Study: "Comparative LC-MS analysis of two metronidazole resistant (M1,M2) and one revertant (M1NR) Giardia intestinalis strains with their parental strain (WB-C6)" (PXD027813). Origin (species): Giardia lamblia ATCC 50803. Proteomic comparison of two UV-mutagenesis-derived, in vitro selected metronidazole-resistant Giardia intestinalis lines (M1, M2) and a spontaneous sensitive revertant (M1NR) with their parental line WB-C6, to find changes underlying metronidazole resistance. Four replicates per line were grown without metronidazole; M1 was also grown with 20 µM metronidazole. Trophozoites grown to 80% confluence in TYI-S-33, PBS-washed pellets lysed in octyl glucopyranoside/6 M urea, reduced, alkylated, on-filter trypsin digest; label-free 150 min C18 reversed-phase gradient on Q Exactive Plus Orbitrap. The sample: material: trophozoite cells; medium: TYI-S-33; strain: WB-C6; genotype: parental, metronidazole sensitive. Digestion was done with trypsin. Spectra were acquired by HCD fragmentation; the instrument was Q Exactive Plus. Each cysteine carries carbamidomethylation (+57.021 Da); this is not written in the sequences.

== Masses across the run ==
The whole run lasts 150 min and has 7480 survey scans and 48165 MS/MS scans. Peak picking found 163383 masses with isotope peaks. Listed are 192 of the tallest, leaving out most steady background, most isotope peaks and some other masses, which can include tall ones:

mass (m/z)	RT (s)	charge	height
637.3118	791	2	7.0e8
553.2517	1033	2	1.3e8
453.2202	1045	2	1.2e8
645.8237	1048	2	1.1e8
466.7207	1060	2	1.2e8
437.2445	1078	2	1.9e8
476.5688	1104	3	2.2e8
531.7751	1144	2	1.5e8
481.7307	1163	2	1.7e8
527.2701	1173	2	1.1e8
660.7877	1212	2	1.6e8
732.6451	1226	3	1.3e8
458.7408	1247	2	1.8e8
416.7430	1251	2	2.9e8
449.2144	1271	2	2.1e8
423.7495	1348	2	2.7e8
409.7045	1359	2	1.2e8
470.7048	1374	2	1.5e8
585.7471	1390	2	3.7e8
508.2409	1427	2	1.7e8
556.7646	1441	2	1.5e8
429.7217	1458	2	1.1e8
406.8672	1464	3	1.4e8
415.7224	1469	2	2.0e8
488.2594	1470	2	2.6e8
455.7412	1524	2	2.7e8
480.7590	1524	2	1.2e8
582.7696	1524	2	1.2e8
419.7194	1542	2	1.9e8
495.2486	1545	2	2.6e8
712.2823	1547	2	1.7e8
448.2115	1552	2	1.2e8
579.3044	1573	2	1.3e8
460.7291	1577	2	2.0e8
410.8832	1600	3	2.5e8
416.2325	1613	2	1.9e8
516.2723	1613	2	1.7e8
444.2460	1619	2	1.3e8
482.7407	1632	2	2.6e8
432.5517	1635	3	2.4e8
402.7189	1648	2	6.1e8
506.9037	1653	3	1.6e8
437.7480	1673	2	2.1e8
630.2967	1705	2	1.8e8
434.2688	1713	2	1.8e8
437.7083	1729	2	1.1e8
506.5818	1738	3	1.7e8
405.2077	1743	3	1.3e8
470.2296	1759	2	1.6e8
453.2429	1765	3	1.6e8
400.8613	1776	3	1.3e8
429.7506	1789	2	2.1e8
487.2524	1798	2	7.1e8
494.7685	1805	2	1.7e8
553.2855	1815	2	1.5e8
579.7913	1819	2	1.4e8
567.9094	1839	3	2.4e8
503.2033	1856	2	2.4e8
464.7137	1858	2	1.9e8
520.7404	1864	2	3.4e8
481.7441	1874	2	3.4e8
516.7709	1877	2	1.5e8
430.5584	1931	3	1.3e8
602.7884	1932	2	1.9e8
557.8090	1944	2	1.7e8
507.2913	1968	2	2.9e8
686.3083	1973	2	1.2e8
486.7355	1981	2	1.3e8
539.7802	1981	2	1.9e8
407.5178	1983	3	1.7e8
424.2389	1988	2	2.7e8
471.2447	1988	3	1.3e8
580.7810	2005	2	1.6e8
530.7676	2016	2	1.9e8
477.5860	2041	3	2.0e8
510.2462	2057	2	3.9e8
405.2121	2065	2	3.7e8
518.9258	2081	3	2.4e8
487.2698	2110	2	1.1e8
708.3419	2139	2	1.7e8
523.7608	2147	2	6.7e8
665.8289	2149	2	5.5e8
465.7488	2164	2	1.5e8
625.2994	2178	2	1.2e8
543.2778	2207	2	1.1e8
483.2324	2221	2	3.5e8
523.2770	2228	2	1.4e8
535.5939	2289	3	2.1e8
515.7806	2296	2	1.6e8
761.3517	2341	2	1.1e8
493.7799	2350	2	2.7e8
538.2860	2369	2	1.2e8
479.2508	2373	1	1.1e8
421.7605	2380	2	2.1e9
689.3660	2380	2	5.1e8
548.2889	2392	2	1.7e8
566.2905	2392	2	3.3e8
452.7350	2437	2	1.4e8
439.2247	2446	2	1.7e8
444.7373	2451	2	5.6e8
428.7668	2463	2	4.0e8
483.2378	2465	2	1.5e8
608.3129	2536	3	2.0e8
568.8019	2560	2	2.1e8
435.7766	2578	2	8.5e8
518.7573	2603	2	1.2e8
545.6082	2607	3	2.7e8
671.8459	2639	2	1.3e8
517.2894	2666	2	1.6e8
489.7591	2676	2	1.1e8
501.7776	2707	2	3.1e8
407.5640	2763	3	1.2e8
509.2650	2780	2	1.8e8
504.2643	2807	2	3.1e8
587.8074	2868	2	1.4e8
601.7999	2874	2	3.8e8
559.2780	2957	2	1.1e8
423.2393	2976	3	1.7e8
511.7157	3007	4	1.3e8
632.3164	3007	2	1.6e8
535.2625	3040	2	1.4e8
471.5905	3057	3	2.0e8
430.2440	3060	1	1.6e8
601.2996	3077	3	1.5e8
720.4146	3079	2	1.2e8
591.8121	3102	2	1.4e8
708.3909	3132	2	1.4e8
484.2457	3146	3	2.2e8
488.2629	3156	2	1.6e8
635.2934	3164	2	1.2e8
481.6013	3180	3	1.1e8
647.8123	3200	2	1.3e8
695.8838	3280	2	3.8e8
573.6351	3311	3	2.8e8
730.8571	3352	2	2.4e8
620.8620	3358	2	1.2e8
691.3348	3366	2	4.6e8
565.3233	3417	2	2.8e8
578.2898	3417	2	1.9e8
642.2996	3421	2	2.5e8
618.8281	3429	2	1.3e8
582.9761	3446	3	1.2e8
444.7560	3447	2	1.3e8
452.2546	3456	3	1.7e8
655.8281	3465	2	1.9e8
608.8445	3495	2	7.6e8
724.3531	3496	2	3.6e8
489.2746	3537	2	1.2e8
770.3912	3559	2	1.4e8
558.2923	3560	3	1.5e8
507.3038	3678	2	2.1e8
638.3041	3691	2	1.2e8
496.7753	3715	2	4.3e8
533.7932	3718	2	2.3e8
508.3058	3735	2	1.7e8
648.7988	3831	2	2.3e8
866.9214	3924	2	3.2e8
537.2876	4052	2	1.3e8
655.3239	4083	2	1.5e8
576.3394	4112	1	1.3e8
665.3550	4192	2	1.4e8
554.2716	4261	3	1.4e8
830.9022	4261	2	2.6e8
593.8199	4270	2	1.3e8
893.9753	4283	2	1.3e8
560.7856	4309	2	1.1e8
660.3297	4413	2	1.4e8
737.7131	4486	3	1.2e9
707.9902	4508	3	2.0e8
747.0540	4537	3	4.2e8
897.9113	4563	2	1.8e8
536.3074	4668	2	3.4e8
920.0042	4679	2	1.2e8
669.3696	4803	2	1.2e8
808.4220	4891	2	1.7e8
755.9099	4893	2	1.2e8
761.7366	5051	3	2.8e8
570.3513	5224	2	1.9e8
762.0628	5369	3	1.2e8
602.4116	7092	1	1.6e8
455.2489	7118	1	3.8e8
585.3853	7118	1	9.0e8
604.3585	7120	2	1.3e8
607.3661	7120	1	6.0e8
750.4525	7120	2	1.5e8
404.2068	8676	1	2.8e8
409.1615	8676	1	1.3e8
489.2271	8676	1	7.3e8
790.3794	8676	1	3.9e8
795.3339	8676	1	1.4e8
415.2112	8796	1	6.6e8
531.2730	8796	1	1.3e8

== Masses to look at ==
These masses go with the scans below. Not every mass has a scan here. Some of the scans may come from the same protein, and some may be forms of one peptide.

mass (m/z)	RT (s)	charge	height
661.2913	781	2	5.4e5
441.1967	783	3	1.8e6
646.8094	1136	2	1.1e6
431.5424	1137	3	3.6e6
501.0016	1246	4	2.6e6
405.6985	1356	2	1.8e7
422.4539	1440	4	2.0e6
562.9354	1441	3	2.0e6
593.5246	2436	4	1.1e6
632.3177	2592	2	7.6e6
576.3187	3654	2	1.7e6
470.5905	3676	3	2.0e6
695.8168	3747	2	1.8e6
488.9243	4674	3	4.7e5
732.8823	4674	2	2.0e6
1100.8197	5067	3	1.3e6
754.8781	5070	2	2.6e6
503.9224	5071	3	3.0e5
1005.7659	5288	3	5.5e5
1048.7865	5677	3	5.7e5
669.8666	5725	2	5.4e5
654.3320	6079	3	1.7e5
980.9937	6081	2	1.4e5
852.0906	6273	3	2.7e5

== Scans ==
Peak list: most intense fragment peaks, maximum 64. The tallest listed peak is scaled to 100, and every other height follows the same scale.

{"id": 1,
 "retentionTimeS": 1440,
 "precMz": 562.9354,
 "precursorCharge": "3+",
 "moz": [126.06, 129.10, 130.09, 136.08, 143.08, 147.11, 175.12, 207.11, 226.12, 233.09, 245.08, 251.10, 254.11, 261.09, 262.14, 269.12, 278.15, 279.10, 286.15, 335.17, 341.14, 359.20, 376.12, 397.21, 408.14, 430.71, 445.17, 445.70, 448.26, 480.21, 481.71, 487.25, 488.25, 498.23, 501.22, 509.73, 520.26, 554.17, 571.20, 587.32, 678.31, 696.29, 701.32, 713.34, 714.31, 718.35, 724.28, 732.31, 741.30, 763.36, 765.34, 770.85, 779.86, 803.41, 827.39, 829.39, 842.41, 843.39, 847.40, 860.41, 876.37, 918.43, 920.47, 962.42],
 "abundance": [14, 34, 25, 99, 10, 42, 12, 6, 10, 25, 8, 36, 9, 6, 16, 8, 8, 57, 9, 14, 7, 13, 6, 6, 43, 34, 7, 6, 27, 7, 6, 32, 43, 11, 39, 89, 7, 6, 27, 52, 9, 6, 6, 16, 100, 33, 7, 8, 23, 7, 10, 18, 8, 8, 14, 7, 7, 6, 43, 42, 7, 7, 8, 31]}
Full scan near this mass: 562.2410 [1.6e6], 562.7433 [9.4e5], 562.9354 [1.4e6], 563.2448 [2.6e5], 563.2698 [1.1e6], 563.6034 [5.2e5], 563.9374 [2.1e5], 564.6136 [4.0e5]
Sequence: ERPDTDIPDRTEDK - 99%
Peak assignments: 129.10 -> y(1)-H2O | 130.09 -> y(1)-NH3 | 147.11 -> y(1) | 262.14 -> y(2) | 269.12 -> b(2)-NH3 | 286.15 -> b(2) | 430.71 -> y(7)++ | 487.25 -> y(8)++ | 498.23 -> b(4) | 696.29 -> b(6)-H2O | 701.32 -> y(12)++ | 713.34 -> b(12)++ | 714.31 -> b(6) | 763.36 -> y(6) | 770.85 -> b(13)++ | 827.39 -> b(7) | 842.41 -> y(7)-H2O | 843.39 -> y(7)-NH3 | 860.41 -> y(7)

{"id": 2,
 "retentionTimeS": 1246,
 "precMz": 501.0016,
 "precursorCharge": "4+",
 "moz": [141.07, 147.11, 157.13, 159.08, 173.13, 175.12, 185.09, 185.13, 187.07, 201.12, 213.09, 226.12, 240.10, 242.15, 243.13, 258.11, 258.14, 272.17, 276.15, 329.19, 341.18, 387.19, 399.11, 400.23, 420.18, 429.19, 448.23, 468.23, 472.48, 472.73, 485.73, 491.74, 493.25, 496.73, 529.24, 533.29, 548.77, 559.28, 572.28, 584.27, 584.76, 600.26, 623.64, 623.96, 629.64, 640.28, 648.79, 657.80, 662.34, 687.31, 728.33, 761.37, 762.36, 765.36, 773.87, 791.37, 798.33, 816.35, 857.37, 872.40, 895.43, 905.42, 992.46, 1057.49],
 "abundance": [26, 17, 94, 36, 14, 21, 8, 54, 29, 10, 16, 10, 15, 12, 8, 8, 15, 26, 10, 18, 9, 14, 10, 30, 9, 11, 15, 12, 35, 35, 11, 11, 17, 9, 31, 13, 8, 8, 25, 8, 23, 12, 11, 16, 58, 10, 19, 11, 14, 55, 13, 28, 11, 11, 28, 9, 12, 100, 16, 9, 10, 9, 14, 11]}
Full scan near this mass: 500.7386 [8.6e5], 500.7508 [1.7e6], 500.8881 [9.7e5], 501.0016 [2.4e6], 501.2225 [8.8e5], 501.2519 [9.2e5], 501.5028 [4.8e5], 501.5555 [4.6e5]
Sequence: LPDKPKDDVSNEEEKEK as its M+1 isotope - 99%
Peak assignments: 147.11 -> y(1) | 258.14 -> y(2)-H2O | 276.15 -> y(2) | 387.19 -> y(6)-H2O++ | 472.48 -> y(16)++++ | 472.73 -> y(16)++++ M+1 | 496.73 -> y(8)++ | 533.29 -> y(4) | 629.64 -> y(16)+++ | 662.34 -> y(5) | 765.36 -> y(13)-NH3++ | 773.87 -> y(13)++ | 791.37 -> y(6) | 895.43 -> y(15)++ | 905.42 -> y(7) | 992.46 -> y(8)

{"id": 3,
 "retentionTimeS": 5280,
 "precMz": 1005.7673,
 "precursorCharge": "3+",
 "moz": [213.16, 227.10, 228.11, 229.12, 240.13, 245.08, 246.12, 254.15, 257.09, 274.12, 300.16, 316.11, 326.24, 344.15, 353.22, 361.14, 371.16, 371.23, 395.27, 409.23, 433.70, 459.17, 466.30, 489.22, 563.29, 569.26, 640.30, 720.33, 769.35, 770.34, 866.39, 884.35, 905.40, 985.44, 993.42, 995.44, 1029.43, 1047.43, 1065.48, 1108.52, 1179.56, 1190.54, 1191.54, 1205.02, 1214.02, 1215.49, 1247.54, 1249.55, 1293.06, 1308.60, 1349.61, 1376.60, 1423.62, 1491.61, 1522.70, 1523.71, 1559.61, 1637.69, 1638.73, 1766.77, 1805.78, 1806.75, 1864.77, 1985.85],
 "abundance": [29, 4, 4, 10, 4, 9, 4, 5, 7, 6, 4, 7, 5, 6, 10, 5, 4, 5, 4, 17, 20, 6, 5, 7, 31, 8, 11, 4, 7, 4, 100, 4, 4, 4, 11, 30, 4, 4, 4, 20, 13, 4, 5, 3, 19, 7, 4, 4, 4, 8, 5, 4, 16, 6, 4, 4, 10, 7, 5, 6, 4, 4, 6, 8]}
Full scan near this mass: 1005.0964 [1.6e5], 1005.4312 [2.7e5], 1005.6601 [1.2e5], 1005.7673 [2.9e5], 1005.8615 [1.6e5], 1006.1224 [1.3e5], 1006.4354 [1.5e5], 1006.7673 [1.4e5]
Sequence: WSSDASSYYTVEDVDEALEPEACPHR as its M+2 isotope - 99%
Peak assignments: 227.10 -> internal EP | 229.12 -> internal VE | 245.08 -> internal ED | 246.12 -> a(2) | 274.12 -> b(2) | 316.11 -> internal DEA | 344.15 -> internal VED | 361.14 -> internal SSDA | 409.23 -> y(3) | 433.70 -> y(7)++ | 489.22 -> y(8)-H2O++ | 569.26 -> y(4) | 640.30 -> y(5) | 769.35 -> y(6) | 866.39 -> y(7) | 884.35 -> b(8) | 995.44 -> y(8) | 1065.48 -> y(18)++ | 1108.52 -> y(9) | 1179.56 -> y(10) | 1190.54 -> y(20)++ | 1247.54 -> b(11) | 1308.60 -> y(11) | 1423.62 -> y(12) | 1491.61 -> b(13) | 1522.70 -> y(13) | 1523.71 -> y(13) M+1 | 1637.69 -> y(14) | 1766.77 -> y(15)

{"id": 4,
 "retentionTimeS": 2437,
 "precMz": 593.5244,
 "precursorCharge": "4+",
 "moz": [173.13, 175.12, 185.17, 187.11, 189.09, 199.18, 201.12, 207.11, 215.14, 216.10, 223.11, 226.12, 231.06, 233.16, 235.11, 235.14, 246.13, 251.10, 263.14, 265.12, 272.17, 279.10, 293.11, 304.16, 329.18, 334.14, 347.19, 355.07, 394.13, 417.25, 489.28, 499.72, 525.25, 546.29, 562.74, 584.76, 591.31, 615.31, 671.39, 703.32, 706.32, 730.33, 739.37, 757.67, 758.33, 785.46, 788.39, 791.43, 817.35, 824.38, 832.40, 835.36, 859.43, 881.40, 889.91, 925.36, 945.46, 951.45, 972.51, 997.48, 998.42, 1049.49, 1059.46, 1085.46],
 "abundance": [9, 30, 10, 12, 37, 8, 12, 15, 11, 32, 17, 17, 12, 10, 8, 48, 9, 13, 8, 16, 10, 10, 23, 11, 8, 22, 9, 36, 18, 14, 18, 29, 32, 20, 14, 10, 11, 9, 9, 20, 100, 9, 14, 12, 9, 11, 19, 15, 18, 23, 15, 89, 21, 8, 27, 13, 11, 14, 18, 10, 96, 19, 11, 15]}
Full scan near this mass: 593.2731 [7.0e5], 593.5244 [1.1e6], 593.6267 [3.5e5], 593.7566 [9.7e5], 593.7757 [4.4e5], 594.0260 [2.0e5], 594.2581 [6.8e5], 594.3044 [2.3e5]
Sequence: VYDDVDADGKKDPQSFQDAEK as its M+1 isotope - 90%
Peak assignments: 235.14 -> a(2) | 263.14 -> b(2) | 329.18 -> y(3)-H2O | 347.19 -> y(3) | 525.25 -> y(9)++ | 703.32 -> y(19)+++ | 739.37 -> y(13)++ | 757.67 -> y(20)+++ | 824.38 -> y(7) | 832.40 -> y(15)++ | 881.40 -> y(16)-NH3++ | 889.91 -> y(16)++ | 1049.49 -> y(9)

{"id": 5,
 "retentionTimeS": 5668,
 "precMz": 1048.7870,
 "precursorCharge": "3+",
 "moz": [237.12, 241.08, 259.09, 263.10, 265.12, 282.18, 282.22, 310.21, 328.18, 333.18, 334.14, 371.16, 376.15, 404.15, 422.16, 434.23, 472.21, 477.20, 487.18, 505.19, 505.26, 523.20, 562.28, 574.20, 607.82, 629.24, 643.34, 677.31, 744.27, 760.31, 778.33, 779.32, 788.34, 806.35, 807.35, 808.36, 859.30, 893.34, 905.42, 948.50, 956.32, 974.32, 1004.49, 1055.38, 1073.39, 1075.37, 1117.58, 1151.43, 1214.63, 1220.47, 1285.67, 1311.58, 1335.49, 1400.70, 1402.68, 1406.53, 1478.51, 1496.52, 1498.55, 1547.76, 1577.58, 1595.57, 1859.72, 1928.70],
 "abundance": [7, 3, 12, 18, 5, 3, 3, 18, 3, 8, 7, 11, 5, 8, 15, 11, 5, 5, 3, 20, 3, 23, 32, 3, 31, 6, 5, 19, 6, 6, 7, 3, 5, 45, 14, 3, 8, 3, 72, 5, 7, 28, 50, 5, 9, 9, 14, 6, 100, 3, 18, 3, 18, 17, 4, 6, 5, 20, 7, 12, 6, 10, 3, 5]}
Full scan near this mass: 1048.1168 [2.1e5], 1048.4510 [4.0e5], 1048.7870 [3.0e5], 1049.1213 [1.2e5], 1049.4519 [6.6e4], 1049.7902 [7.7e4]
Sequence: EEYTPSADEEDDDVFDAPLVVEDGATGEK as its M+2 isotope - 99%
Peak assignments: 237.12 -> internal YT-CO | 241.08 -> b(2)-H2O | 259.09 -> b(2) | 263.10 -> internal FD | 265.12 -> internal YT | 282.18 -> internal APL | 310.21 -> internal PLV | 328.18 -> internal VVE | 333.18 -> y(3) | 334.14 -> internal FDA | 371.16 -> internal PSAD | 404.15 -> b(3)-H2O | 422.16 -> b(3) | 434.23 -> y(4) | 477.20 -> internal DDVF | 505.19 -> b(4)-H2O | 505.26 -> y(5) | 523.20 -> b(4) | 562.28 -> y(6) | 607.82 -> y(12)++ | 629.24 -> internal PSADEE | 643.34 -> y(13)++ | 677.31 -> y(7) | 760.31 -> b(7)-H2O | 778.33 -> b(7) | 788.34 -> y(8)-H2O | 806.35 -> y(8) | 893.34 -> b(8) | 905.42 -> y(9) | 1004.49 -> y(10) | 1117.58 -> y(11) | 1151.43 -> b(10) | 1214.63 -> y(12) | 1285.67 -> y(13) | 1400.70 -> y(14) | 1478.51 -> b(13)-H2O | 1496.52 -> b(13) | 1547.76 -> y(15) | 1577.58 -> b(14)-H2O | 1928.70 -> b(17)

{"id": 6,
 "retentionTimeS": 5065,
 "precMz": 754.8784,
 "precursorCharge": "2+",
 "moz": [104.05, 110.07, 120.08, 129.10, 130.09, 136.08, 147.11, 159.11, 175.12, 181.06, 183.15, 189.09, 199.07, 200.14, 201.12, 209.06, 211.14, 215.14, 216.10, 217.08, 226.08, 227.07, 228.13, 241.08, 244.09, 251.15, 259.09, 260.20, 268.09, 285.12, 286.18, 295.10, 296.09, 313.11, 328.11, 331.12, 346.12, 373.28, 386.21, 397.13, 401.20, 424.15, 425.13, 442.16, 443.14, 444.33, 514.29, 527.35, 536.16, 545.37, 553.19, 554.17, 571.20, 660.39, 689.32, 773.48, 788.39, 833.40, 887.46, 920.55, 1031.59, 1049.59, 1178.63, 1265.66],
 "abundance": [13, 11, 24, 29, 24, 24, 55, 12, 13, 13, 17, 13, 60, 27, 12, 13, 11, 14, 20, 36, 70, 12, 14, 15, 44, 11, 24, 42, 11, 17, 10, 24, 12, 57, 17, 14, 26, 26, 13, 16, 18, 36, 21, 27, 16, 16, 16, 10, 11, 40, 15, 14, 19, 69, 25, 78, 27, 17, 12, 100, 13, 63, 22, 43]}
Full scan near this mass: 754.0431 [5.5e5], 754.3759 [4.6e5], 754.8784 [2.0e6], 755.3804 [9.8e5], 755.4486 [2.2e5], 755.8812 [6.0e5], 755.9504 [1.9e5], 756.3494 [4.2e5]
Sequence: ENSEEFLDTALLK - 99%
Peak assignments: 120.08 -> imm F | 129.10 -> y(1)-H2O | 130.09 -> y(1)-NH3 | 147.11 -> y(1) | 189.09 -> internal SE-CO | 199.07 -> internal SE-H2O | 216.10 -> a(2) | 217.08 -> internal SE | 226.08 -> b(2)-H2O | 227.07 -> b(2)-NH3 | 241.08 -> internal EE-H2O | 244.09 -> b(2) | 259.09 -> internal EE | 260.20 -> y(2) | 286.18 -> internal TAL | 313.11 -> b(3)-H2O | 328.11 -> internal SEE-H2O | 331.12 -> b(3) | 346.12 -> internal SEE | 373.28 -> y(3) | 401.20 -> internal LDTA | 442.16 -> b(4)-H2O | 443.14 -> b(4)-NH3 | 527.35 -> y(5)-H2O | 545.37 -> y(5) | 571.20 -> b(5)-H2O | 660.39 -> y(6) | 773.48 -> y(7) | 920.55 -> y(8) | 1049.59 -> y(9) | 1178.63 -> y(10) | 1265.66 -> y(11)

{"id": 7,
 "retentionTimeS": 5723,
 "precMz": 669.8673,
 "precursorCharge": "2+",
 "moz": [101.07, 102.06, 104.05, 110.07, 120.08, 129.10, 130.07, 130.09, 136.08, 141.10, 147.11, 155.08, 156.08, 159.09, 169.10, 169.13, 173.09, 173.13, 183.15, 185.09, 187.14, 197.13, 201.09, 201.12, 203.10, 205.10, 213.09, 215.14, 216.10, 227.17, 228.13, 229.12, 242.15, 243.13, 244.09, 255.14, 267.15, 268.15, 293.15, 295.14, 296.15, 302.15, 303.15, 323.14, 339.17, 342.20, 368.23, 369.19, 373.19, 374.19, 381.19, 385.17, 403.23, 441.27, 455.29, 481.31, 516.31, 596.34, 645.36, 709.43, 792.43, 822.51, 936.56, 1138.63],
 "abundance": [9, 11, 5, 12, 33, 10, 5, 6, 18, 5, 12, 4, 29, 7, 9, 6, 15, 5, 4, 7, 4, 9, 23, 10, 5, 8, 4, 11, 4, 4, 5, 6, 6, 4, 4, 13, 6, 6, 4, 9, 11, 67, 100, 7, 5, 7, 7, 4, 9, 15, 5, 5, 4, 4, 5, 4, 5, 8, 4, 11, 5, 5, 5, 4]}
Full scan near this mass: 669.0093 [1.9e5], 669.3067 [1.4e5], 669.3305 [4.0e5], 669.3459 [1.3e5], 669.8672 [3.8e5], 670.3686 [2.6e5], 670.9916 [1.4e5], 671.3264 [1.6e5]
Sequence: AETTNLLDIIVH - 99%
Peak assignments: 102.06 -> imm E | 110.07 -> imm H | 156.08 -> y(1) | 173.09 -> a(2) | 201.09 -> b(2) | 255.14 -> y(2) | 342.20 -> internal LLD | 368.23 -> y(3) | 385.17 -> b(4)-H2O | 441.27 -> internal DIIV | 455.29 -> internal LLDI | 481.31 -> y(4) | 596.34 -> y(5) | 709.43 -> y(6) | 822.51 -> y(7) | 936.56 -> y(8) | 1138.63 -> y(10)

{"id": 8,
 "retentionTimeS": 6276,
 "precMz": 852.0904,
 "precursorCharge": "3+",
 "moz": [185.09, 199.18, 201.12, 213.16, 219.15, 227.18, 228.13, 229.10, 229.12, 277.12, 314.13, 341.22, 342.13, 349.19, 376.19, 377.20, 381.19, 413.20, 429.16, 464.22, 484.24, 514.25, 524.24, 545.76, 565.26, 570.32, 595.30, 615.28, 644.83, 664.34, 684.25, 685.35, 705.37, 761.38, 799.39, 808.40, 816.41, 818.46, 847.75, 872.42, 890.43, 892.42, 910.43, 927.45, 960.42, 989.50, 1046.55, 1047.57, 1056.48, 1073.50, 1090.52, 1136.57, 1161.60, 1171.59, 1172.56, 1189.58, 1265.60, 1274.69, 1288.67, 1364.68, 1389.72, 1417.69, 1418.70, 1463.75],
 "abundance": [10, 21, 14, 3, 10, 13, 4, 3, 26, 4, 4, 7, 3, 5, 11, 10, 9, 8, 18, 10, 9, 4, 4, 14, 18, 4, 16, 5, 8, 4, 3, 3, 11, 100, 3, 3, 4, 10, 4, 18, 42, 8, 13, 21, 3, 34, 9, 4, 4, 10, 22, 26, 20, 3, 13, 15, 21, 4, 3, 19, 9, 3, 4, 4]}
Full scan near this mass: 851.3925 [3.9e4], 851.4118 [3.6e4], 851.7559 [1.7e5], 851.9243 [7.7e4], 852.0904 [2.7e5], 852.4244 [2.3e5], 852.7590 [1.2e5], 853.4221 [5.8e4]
Sequence: IINTGADNQYVVEFVEPVTDAMK as its M+1 isotope - 99%
Peak assignments: 199.18 -> a(2) | 201.12 -> internal VT | 227.18 -> b(2) | 228.13 -> internal IN | 229.12 -> internal VE | 277.12 -> internal EF | 341.22 -> b(3) | 349.19 -> y(3) | 376.19 -> internal VEF | 381.19 -> y(7)++ | 413.20 -> internal PVTD | 464.22 -> y(4) | 484.24 -> internal PVTDA | 565.26 -> y(5) | 570.32 -> b(6) | 615.28 -> internal PVTDAM | 664.34 -> y(6) | 685.35 -> b(7) | 761.38 -> y(7) | 799.39 -> b(8) | 872.42 -> y(8)-H2O | 890.43 -> y(8) | 910.43 -> b(9)-NH3 | 927.45 -> b(9) | 989.50 -> y(9) | 1073.50 -> b(10)-NH3 | 1090.52 -> b(10) | 1136.57 -> y(10) | 1171.59 -> b(11)-H2O | 1172.56 -> b(11)-NH3 | 1189.58 -> b(11) | 1265.60 -> y(11) | 1288.67 -> b(12) | 1364.68 -> y(12) | 1417.69 -> b(13) | 1418.70 -> b(13) M+1 | 1463.75 -> y(13)

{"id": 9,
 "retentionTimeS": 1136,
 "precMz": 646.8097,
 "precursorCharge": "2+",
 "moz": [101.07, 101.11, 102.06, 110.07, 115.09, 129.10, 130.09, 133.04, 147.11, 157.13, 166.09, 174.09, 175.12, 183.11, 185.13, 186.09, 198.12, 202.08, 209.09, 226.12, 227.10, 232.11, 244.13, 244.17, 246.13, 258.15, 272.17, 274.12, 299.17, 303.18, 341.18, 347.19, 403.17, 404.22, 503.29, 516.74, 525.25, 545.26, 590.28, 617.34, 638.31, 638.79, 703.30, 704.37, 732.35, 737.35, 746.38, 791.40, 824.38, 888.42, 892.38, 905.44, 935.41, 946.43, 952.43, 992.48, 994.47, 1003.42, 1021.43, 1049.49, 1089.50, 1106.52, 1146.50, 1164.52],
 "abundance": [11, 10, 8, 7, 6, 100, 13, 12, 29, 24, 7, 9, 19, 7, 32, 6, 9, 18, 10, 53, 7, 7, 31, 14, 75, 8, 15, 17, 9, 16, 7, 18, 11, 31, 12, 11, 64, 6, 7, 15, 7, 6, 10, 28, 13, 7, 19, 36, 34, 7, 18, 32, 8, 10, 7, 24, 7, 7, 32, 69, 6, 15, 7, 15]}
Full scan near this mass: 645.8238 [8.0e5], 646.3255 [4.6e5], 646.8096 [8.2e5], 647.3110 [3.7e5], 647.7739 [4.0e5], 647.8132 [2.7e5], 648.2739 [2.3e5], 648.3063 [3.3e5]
Sequence: KDPQSFQDAEK - 99%
Peak assignments: 101.07 -> imm Q | 101.11 -> a(1) | 102.06 -> imm E | 129.10 -> y(1)-H2O | 130.09 -> y(1)-NH3 | 147.11 -> y(1) | 226.12 -> b(2)-H2O | 227.10 -> b(2)-NH3 | 244.13 -> b(2) | 258.15 -> y(2)-H2O | 341.18 -> b(3) | 347.19 -> y(3) | 516.74 -> y(9)-NH3++ | 525.25 -> y(9)++ | 590.28 -> y(5) | 703.30 -> internal PQSFQD | 737.35 -> y(6) | 824.38 -> y(7) | 935.41 -> y(8)-NH3 | 946.43 -> b(8) | 1049.49 -> y(9) | 1146.50 -> b(10) | 1164.52 -> y(10)
Probably mixed in: LANSNSSNVTGAR, charge 2, m/z 645.82; its peaks: 175.12 -> y(1) | 185.13 -> b(2) | 299.17 -> b(3) | 303.18 -> y(3) | 404.22 -> y(4) | 503.29 -> y(5) | 617.34 -> y(6) | 704.37 -> y(7) | 791.40 -> y(8) | 905.44 -> y(9) | 992.48 -> y(10) | 1106.52 -> y(11)

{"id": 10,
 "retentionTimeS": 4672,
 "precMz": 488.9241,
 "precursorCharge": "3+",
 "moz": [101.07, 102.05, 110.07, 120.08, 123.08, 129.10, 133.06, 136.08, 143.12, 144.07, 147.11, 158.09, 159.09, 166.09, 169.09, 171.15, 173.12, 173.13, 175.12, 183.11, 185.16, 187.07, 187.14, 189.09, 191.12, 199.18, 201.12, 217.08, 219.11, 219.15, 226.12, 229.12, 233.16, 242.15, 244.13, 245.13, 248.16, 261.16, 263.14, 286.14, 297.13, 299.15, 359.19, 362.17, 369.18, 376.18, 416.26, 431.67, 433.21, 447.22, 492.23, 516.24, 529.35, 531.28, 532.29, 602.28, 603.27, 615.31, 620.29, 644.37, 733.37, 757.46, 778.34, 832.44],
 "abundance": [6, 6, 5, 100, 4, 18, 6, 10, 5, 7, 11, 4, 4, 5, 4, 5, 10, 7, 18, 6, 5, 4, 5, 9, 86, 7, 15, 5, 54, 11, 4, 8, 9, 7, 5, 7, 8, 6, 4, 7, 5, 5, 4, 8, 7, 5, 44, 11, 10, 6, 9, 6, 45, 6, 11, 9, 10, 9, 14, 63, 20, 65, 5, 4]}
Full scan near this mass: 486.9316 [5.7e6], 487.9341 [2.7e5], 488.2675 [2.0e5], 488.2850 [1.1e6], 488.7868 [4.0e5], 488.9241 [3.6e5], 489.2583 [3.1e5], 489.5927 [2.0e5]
Sequence: FVDAVTVIQDETK - 99%
Peak assignments: 101.07 -> imm Q | 102.05 -> imm E | 120.08 -> imm F | 129.10 -> y(1)-H2O | 147.11 -> y(1) | 219.15 -> a(2) | 248.16 -> y(2) | 286.14 -> internal VDA | 359.19 -> y(3)-H2O | 362.17 -> b(3) | 433.21 -> b(4) | 492.23 -> y(4) | 602.28 -> y(5)-H2O | 603.27 -> y(5)-NH3 | 615.31 -> b(6)-H2O | 620.29 -> y(5) | 733.37 -> y(6) | 832.44 -> y(7)
Probably mixed in: AFLDIGLAR, charge 2, m/z 488.28; its peaks: 175.12 -> y(1) | 219.11 -> b(2) | 416.26 -> y(4) | 447.22 -> b(4) | 529.35 -> y(5) | 644.37 -> y(6) | 757.46 -> y(7)

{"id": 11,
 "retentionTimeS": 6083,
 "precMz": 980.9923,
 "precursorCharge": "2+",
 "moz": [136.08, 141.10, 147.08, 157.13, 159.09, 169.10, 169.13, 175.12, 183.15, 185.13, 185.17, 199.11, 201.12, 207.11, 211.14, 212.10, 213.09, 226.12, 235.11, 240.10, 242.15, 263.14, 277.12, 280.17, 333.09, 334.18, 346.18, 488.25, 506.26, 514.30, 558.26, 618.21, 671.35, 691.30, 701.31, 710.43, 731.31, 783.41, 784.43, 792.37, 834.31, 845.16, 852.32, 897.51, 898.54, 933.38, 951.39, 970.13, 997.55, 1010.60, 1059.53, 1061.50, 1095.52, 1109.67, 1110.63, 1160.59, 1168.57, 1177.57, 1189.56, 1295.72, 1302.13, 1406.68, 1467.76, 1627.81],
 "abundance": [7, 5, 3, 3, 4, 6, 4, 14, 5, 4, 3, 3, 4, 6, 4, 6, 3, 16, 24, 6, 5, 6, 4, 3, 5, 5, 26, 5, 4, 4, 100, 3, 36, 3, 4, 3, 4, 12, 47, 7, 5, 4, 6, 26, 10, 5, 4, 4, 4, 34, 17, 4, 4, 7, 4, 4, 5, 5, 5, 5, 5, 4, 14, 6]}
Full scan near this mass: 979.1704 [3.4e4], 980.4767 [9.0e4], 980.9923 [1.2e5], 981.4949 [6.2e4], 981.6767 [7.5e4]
Sequence: SFVCGDDAVLILIPDGNR - 99%
Peak assignments: 175.12 -> y(1) | 183.15 -> internal IP-CO | 207.11 -> a(2) | 211.14 -> internal IP | 213.09 -> internal PD | 235.11 -> b(2) | 333.09 -> internal CGD | 334.18 -> b(3) | 346.18 -> y(3) | 558.26 -> y(5) | 671.35 -> y(6) | 784.43 -> y(7) | 834.31 -> b(8)-H2O | 852.32 -> b(8) | 897.51 -> y(8) | 933.38 -> b(9)-H2O | 951.39 -> b(9) | 1010.60 -> y(9) | 1109.67 -> y(10) | 1177.57 -> b(11) | 1295.72 -> y(12) | 1467.76 -> y(14) | 1627.81 -> y(15)

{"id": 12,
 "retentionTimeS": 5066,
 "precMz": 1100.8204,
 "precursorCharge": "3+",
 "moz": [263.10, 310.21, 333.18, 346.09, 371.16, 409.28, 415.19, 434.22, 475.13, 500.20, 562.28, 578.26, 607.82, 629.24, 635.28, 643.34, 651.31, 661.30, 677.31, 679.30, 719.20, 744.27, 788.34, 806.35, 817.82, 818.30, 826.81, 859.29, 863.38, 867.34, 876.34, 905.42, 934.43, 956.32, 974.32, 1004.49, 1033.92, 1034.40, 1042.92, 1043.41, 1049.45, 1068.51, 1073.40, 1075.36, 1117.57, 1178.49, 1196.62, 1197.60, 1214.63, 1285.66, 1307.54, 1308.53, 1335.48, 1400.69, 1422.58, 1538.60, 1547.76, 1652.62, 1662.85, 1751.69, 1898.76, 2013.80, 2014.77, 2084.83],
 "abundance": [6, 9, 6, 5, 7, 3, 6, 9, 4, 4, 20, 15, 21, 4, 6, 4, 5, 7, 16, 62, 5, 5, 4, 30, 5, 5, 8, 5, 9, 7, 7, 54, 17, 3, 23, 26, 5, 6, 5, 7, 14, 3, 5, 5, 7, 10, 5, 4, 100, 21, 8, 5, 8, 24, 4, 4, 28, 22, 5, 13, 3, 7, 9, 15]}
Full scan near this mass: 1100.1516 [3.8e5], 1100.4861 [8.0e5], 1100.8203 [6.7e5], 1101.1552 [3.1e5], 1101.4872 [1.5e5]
Sequence: REEYTPSADEEDDDVFDAPLVVEDGATGEK as its M+2 isotope - 99%
Peak assignments: 263.10 -> internal FD | 310.21 -> internal PLV | 333.18 -> y(3) | 346.09 -> internal DDD | 371.16 -> internal PSAD | 409.28 -> internal PLVV | 415.19 -> b(3) | 434.22 -> y(4) | 475.13 -> internal EDDD | 500.20 -> internal PSADE | 562.28 -> y(6) | 578.26 -> b(4) | 607.82 -> y(12)++ | 629.24 -> internal PSADEE | 643.34 -> y(13)++ | 651.31 -> a(5) | 661.30 -> b(5)-H2O | 677.31 -> y(7) | 679.30 -> b(5) | 788.34 -> y(8)-H2O | 806.35 -> y(8) | 817.82 -> b(14)-H2O++ | 818.30 -> b(14)-NH3++ | 826.81 -> b(14)++ | 863.38 -> b(7) | 867.34 -> b(15)-H2O++ | 876.34 -> b(15)++ | 905.42 -> y(9) | 934.43 -> b(8) | 1004.49 -> y(10) | 1033.92 -> b(18)-H2O++ | 1034.40 -> b(18)-NH3++ | 1042.92 -> b(18)++ | 1043.41 -> b(18)++ M+1 | 1049.45 -> b(9) | 1117.57 -> y(11) | 1178.49 -> b(10) | 1196.62 -> y(12)-H2O | 1197.60 -> y(12)-NH3 | 1214.63 -> y(12) | 1285.66 -> y(13) | 1307.54 -> b(11) | 1400.69 -> y(14) | 1547.76 -> y(15) | 1652.62 -> b(14) | 1751.69 -> b(15) | 1898.76 -> b(16) | 2013.80 -> b(17) | 2084.83 -> b(18)

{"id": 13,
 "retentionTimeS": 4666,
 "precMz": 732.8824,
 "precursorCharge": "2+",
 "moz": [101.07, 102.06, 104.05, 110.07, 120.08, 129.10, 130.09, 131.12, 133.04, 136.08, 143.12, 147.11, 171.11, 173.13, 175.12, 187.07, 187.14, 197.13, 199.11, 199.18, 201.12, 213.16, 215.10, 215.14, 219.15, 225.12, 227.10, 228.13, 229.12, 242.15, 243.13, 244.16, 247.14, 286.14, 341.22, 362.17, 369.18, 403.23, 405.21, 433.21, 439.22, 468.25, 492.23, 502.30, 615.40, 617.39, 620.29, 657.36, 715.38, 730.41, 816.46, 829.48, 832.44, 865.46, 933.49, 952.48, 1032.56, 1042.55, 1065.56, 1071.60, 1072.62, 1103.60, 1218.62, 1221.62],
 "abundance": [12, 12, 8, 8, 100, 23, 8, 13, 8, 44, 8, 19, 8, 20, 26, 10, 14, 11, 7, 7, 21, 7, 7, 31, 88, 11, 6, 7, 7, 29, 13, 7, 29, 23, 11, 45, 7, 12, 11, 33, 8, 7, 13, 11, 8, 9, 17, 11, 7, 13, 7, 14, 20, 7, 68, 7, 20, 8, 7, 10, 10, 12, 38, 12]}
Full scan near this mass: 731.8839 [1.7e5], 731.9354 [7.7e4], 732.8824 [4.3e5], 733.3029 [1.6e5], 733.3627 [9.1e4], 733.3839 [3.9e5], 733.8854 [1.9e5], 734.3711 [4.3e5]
Same neutral mass as scan 10, at another charge and at about the same time. Shared peaks include that scan's b(3), b(4), y(1), y(4), y(5) and y(7).
Sequence: FVDAVTVIQDETK - 99%
Peak assignments: 101.07 -> imm Q | 102.06 -> imm E | 120.08 -> imm F | 129.10 -> y(1)-H2O | 130.09 -> y(1)-NH3 | 143.12 -> internal AV-CO | 147.11 -> y(1) | 171.11 -> internal AV | 173.13 -> internal VT-CO | 187.07 -> internal DA | 201.12 -> internal VT | 213.16 -> internal VI | 215.10 -> internal VD | 219.15 -> a(2) | 242.15 -> internal IQ | 247.14 -> b(2) | 286.14 -> internal VDA | 341.22 -> internal VIQ | 362.17 -> b(3) | 405.21 -> a(4) | 433.21 -> b(4) | 492.23 -> y(4) | 620.29 -> y(5) | 832.44 -> y(7) | 933.49 -> y(8) | 1032.56 -> y(9) | 1103.60 -> y(10) | 1218.62 -> y(11)

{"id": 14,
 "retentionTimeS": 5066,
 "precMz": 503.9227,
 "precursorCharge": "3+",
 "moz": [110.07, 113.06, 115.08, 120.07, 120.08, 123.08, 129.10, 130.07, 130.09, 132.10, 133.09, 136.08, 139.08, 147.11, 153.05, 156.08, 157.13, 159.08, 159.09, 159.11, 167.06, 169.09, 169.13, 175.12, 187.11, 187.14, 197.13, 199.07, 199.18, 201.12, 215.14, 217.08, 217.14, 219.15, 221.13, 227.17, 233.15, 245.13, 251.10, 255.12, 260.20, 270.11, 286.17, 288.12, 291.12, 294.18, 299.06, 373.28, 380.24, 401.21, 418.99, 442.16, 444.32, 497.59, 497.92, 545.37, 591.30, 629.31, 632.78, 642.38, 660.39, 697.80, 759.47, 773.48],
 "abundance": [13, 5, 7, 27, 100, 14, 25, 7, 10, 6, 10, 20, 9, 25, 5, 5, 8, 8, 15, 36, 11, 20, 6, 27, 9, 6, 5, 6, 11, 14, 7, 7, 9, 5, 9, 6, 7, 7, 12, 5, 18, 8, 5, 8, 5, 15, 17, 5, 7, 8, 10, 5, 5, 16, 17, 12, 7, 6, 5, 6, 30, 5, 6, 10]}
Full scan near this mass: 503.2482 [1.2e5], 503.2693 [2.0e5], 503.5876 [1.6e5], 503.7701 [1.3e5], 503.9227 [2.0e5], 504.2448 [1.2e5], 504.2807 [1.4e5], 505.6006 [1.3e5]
Sequence: ENSEEFLDTALLK as its M+1 isotope - 98%
Peak assignments: 120.08 -> imm F | 129.10 -> y(1)-H2O | 130.09 -> y(1)-NH3 | 147.11 -> y(1) | 187.14 -> y(3)++ | 260.20 -> y(2) | 270.11 -> internal DTA-H2O | 286.17 -> internal TAL | 288.12 -> internal DTA | 373.28 -> y(3) | 401.21 -> internal LDTA | 442.16 -> b(4)-H2O | 444.32 -> y(4) | 545.37 -> y(5) | 642.38 -> y(6)-H2O | 660.39 -> y(6) | 773.48 -> y(7)

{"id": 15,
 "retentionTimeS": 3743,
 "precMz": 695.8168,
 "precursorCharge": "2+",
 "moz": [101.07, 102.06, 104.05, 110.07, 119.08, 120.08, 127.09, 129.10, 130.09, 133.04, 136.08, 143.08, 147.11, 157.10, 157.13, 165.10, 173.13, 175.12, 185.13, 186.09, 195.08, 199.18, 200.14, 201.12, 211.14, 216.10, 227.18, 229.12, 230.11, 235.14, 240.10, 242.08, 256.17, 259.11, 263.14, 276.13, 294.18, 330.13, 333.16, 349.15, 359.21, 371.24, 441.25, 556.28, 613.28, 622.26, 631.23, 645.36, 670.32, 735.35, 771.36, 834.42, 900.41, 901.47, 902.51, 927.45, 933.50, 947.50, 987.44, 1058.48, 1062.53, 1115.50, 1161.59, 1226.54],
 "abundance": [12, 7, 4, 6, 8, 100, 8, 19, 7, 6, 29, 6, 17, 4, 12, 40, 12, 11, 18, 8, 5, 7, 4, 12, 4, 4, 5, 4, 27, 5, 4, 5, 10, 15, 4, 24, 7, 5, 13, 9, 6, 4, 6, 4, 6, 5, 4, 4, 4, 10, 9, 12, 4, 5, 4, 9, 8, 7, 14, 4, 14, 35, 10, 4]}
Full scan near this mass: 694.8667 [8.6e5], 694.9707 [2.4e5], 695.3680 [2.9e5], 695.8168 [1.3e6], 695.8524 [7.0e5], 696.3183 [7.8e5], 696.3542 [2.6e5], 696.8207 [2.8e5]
Sequence: FQGASETNDFFK - 99%
Peak assignments: 101.07 -> imm Q | 102.06 -> imm E | 120.08 -> imm F | 129.10 -> y(1)-H2O | 130.09 -> y(1)-NH3 | 147.11 -> y(1) | 216.10 -> internal GAS | 259.11 -> b(2)-NH3 | 276.13 -> b(2) | 294.18 -> y(2) | 333.16 -> b(3) | 441.25 -> y(3) | 556.28 -> y(4) | 613.28 -> y(11)-H2O++ | 670.32 -> y(5) | 771.36 -> y(6) | 900.41 -> y(7) | 987.44 -> y(8) | 1058.48 -> y(9) | 1115.50 -> y(10) | 1226.54 -> y(11)-NH3

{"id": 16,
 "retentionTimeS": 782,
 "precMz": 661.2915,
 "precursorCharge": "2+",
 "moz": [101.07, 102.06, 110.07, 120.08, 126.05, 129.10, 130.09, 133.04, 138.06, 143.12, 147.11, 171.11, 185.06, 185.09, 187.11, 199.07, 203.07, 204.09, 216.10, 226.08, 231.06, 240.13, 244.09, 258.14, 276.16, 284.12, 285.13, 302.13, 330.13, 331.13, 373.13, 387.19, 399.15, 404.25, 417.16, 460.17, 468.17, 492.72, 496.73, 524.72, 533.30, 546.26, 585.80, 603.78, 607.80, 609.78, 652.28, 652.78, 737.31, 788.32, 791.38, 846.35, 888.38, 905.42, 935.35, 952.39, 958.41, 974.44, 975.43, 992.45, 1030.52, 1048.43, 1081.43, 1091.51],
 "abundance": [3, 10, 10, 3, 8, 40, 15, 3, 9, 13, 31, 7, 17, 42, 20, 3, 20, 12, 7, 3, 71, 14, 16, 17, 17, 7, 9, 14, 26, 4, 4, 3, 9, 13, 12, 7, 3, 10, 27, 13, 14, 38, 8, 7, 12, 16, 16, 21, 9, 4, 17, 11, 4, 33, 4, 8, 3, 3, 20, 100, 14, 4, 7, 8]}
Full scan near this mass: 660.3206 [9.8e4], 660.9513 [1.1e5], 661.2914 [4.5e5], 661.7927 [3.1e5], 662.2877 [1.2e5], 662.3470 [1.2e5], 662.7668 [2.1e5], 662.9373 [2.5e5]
Sequence: DDVSNEEEKEK - 99%
Peak assignments: 102.06 -> imm E | 129.10 -> y(1)-H2O | 130.09 -> y(1)-NH3 | 147.11 -> y(1) | 187.11 -> internal VS | 203.07 -> a(2) | 216.10 -> internal NE-CO | 226.08 -> internal NE-H2O | 231.06 -> b(2) | 244.09 -> internal NE | 258.14 -> y(2)-H2O | 276.16 -> y(2) | 302.13 -> a(3) | 330.13 -> b(3) | 331.13 -> internal SNE | 373.13 -> internal NEE | 387.19 -> y(6)-H2O++ | 399.15 -> b(4)-H2O | 404.25 -> y(3) | 417.16 -> b(4) | 460.17 -> internal SNEE | 496.73 -> y(8)++ | 533.30 -> y(4) | 546.26 -> y(9)++ | 603.78 -> y(10)++ | 652.28 -> precursor-H2O++ | 652.78 -> precursor-NH3++ | 791.38 -> y(6) | 905.42 -> y(7) | 974.44 -> y(8)-H2O | 975.43 -> y(8)-NH3 | 992.45 -> y(8) | 1091.51 -> y(9)

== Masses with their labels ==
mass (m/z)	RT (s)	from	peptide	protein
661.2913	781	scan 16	DDVSNEEEKEK	Glucose regulated protein 94 / Heat shock protein 90 (A8BK58)
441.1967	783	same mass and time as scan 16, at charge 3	DDVSNEEEKEK	Glucose regulated protein 94 / Heat shock protein 90 (A8BK58)
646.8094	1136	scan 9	KDPQSFQDAEK	Glucose regulated protein 94 / Heat shock protein 90 (A8BK58)
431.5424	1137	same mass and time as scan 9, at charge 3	KDPQSFQDAEK	Glucose regulated protein 94 / Heat shock protein 90 (A8BK58)
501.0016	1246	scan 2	LPDKPKDDVSNEEEKEK as its M+1 isotope	Glucose regulated protein 94 / Heat shock protein 90 (A8BK58)
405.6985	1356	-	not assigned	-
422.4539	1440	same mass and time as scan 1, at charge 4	ERPDTDIPDRTEDK	Glucose regulated protein 94 / Heat shock protein 90 (A8BK58)
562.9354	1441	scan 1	ERPDTDIPDRTEDK	Glucose regulated protein 94 / Heat shock protein 90 (A8BK58)
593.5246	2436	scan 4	VYDDVDADGKKDPQSFQDAEK as its M+1 isotope	Glucose regulated protein 94 / Heat shock protein 90 (A8BK58)
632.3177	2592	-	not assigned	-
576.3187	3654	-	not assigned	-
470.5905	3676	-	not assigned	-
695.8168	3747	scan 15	FQGASETNDFFK	Homing endonuclease (A8BML4)
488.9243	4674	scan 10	FVDAVTVIQDETK	Homing endonuclease (A8BML4)
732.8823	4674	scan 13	FVDAVTVIQDETK	Homing endonuclease (A8BML4)
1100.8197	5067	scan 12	REEYTPSADEEDDDVFDAPLVVEDGATGEK as its M+2 isotope	Glucose regulated protein 94 / Heat shock protein 90 (A8BK58)
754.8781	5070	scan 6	ENSEEFLDTALLK	Glucose regulated protein 94 / Heat shock protein 90 (A8BK58)
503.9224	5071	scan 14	ENSEEFLDTALLK as its M+1 isotope	Glucose regulated protein 94 / Heat shock protein 90 (A8BK58)
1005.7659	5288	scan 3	WSSDASSYYTVEDVDEALEPEACPHR as its M+2 isotope	Glucose regulated protein 94 / Heat shock protein 90 (A8BK58)
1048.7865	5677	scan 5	EEYTPSADEEDDDVFDAPLVVEDGATGEK as its M+2 isotope	Glucose regulated protein 94 / Heat shock protein 90 (A8BK58)
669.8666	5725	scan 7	AETTNLLDIIVH	Glucose regulated protein 94 / Heat shock protein 90 (A8BK58)
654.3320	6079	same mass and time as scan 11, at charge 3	SFVCGDDAVLILIPDGNR	Homing endonuclease (A8BML4)
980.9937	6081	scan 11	SFVCGDDAVLILIPDGNR	Homing endonuclease (A8BML4)
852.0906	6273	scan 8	IINTGADNQYVVEFVEPVTDAMK as its M+1 isotope	Homing endonuclease (A8BML4)

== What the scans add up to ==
- Scans 1, 2, 3, 4, 5, 6, 7, 9, 12, 14 and 16: 10 peptides of Glucose regulated protein 94 / Heat shock protein 90 (GL50803_0015247, A8BK58). These scans cover residues 28-39, 187-212, 222-234, 257-286, 296-316 and 674-704 of its 877 residues.
- Scans 8, 10, 11, 13 and 15: 4 peptides of Homing endonuclease (GL50803_004149, A8BML4). These scans cover residues 66-83, 88-110, 170-182 and 258-269 of its 440 residues.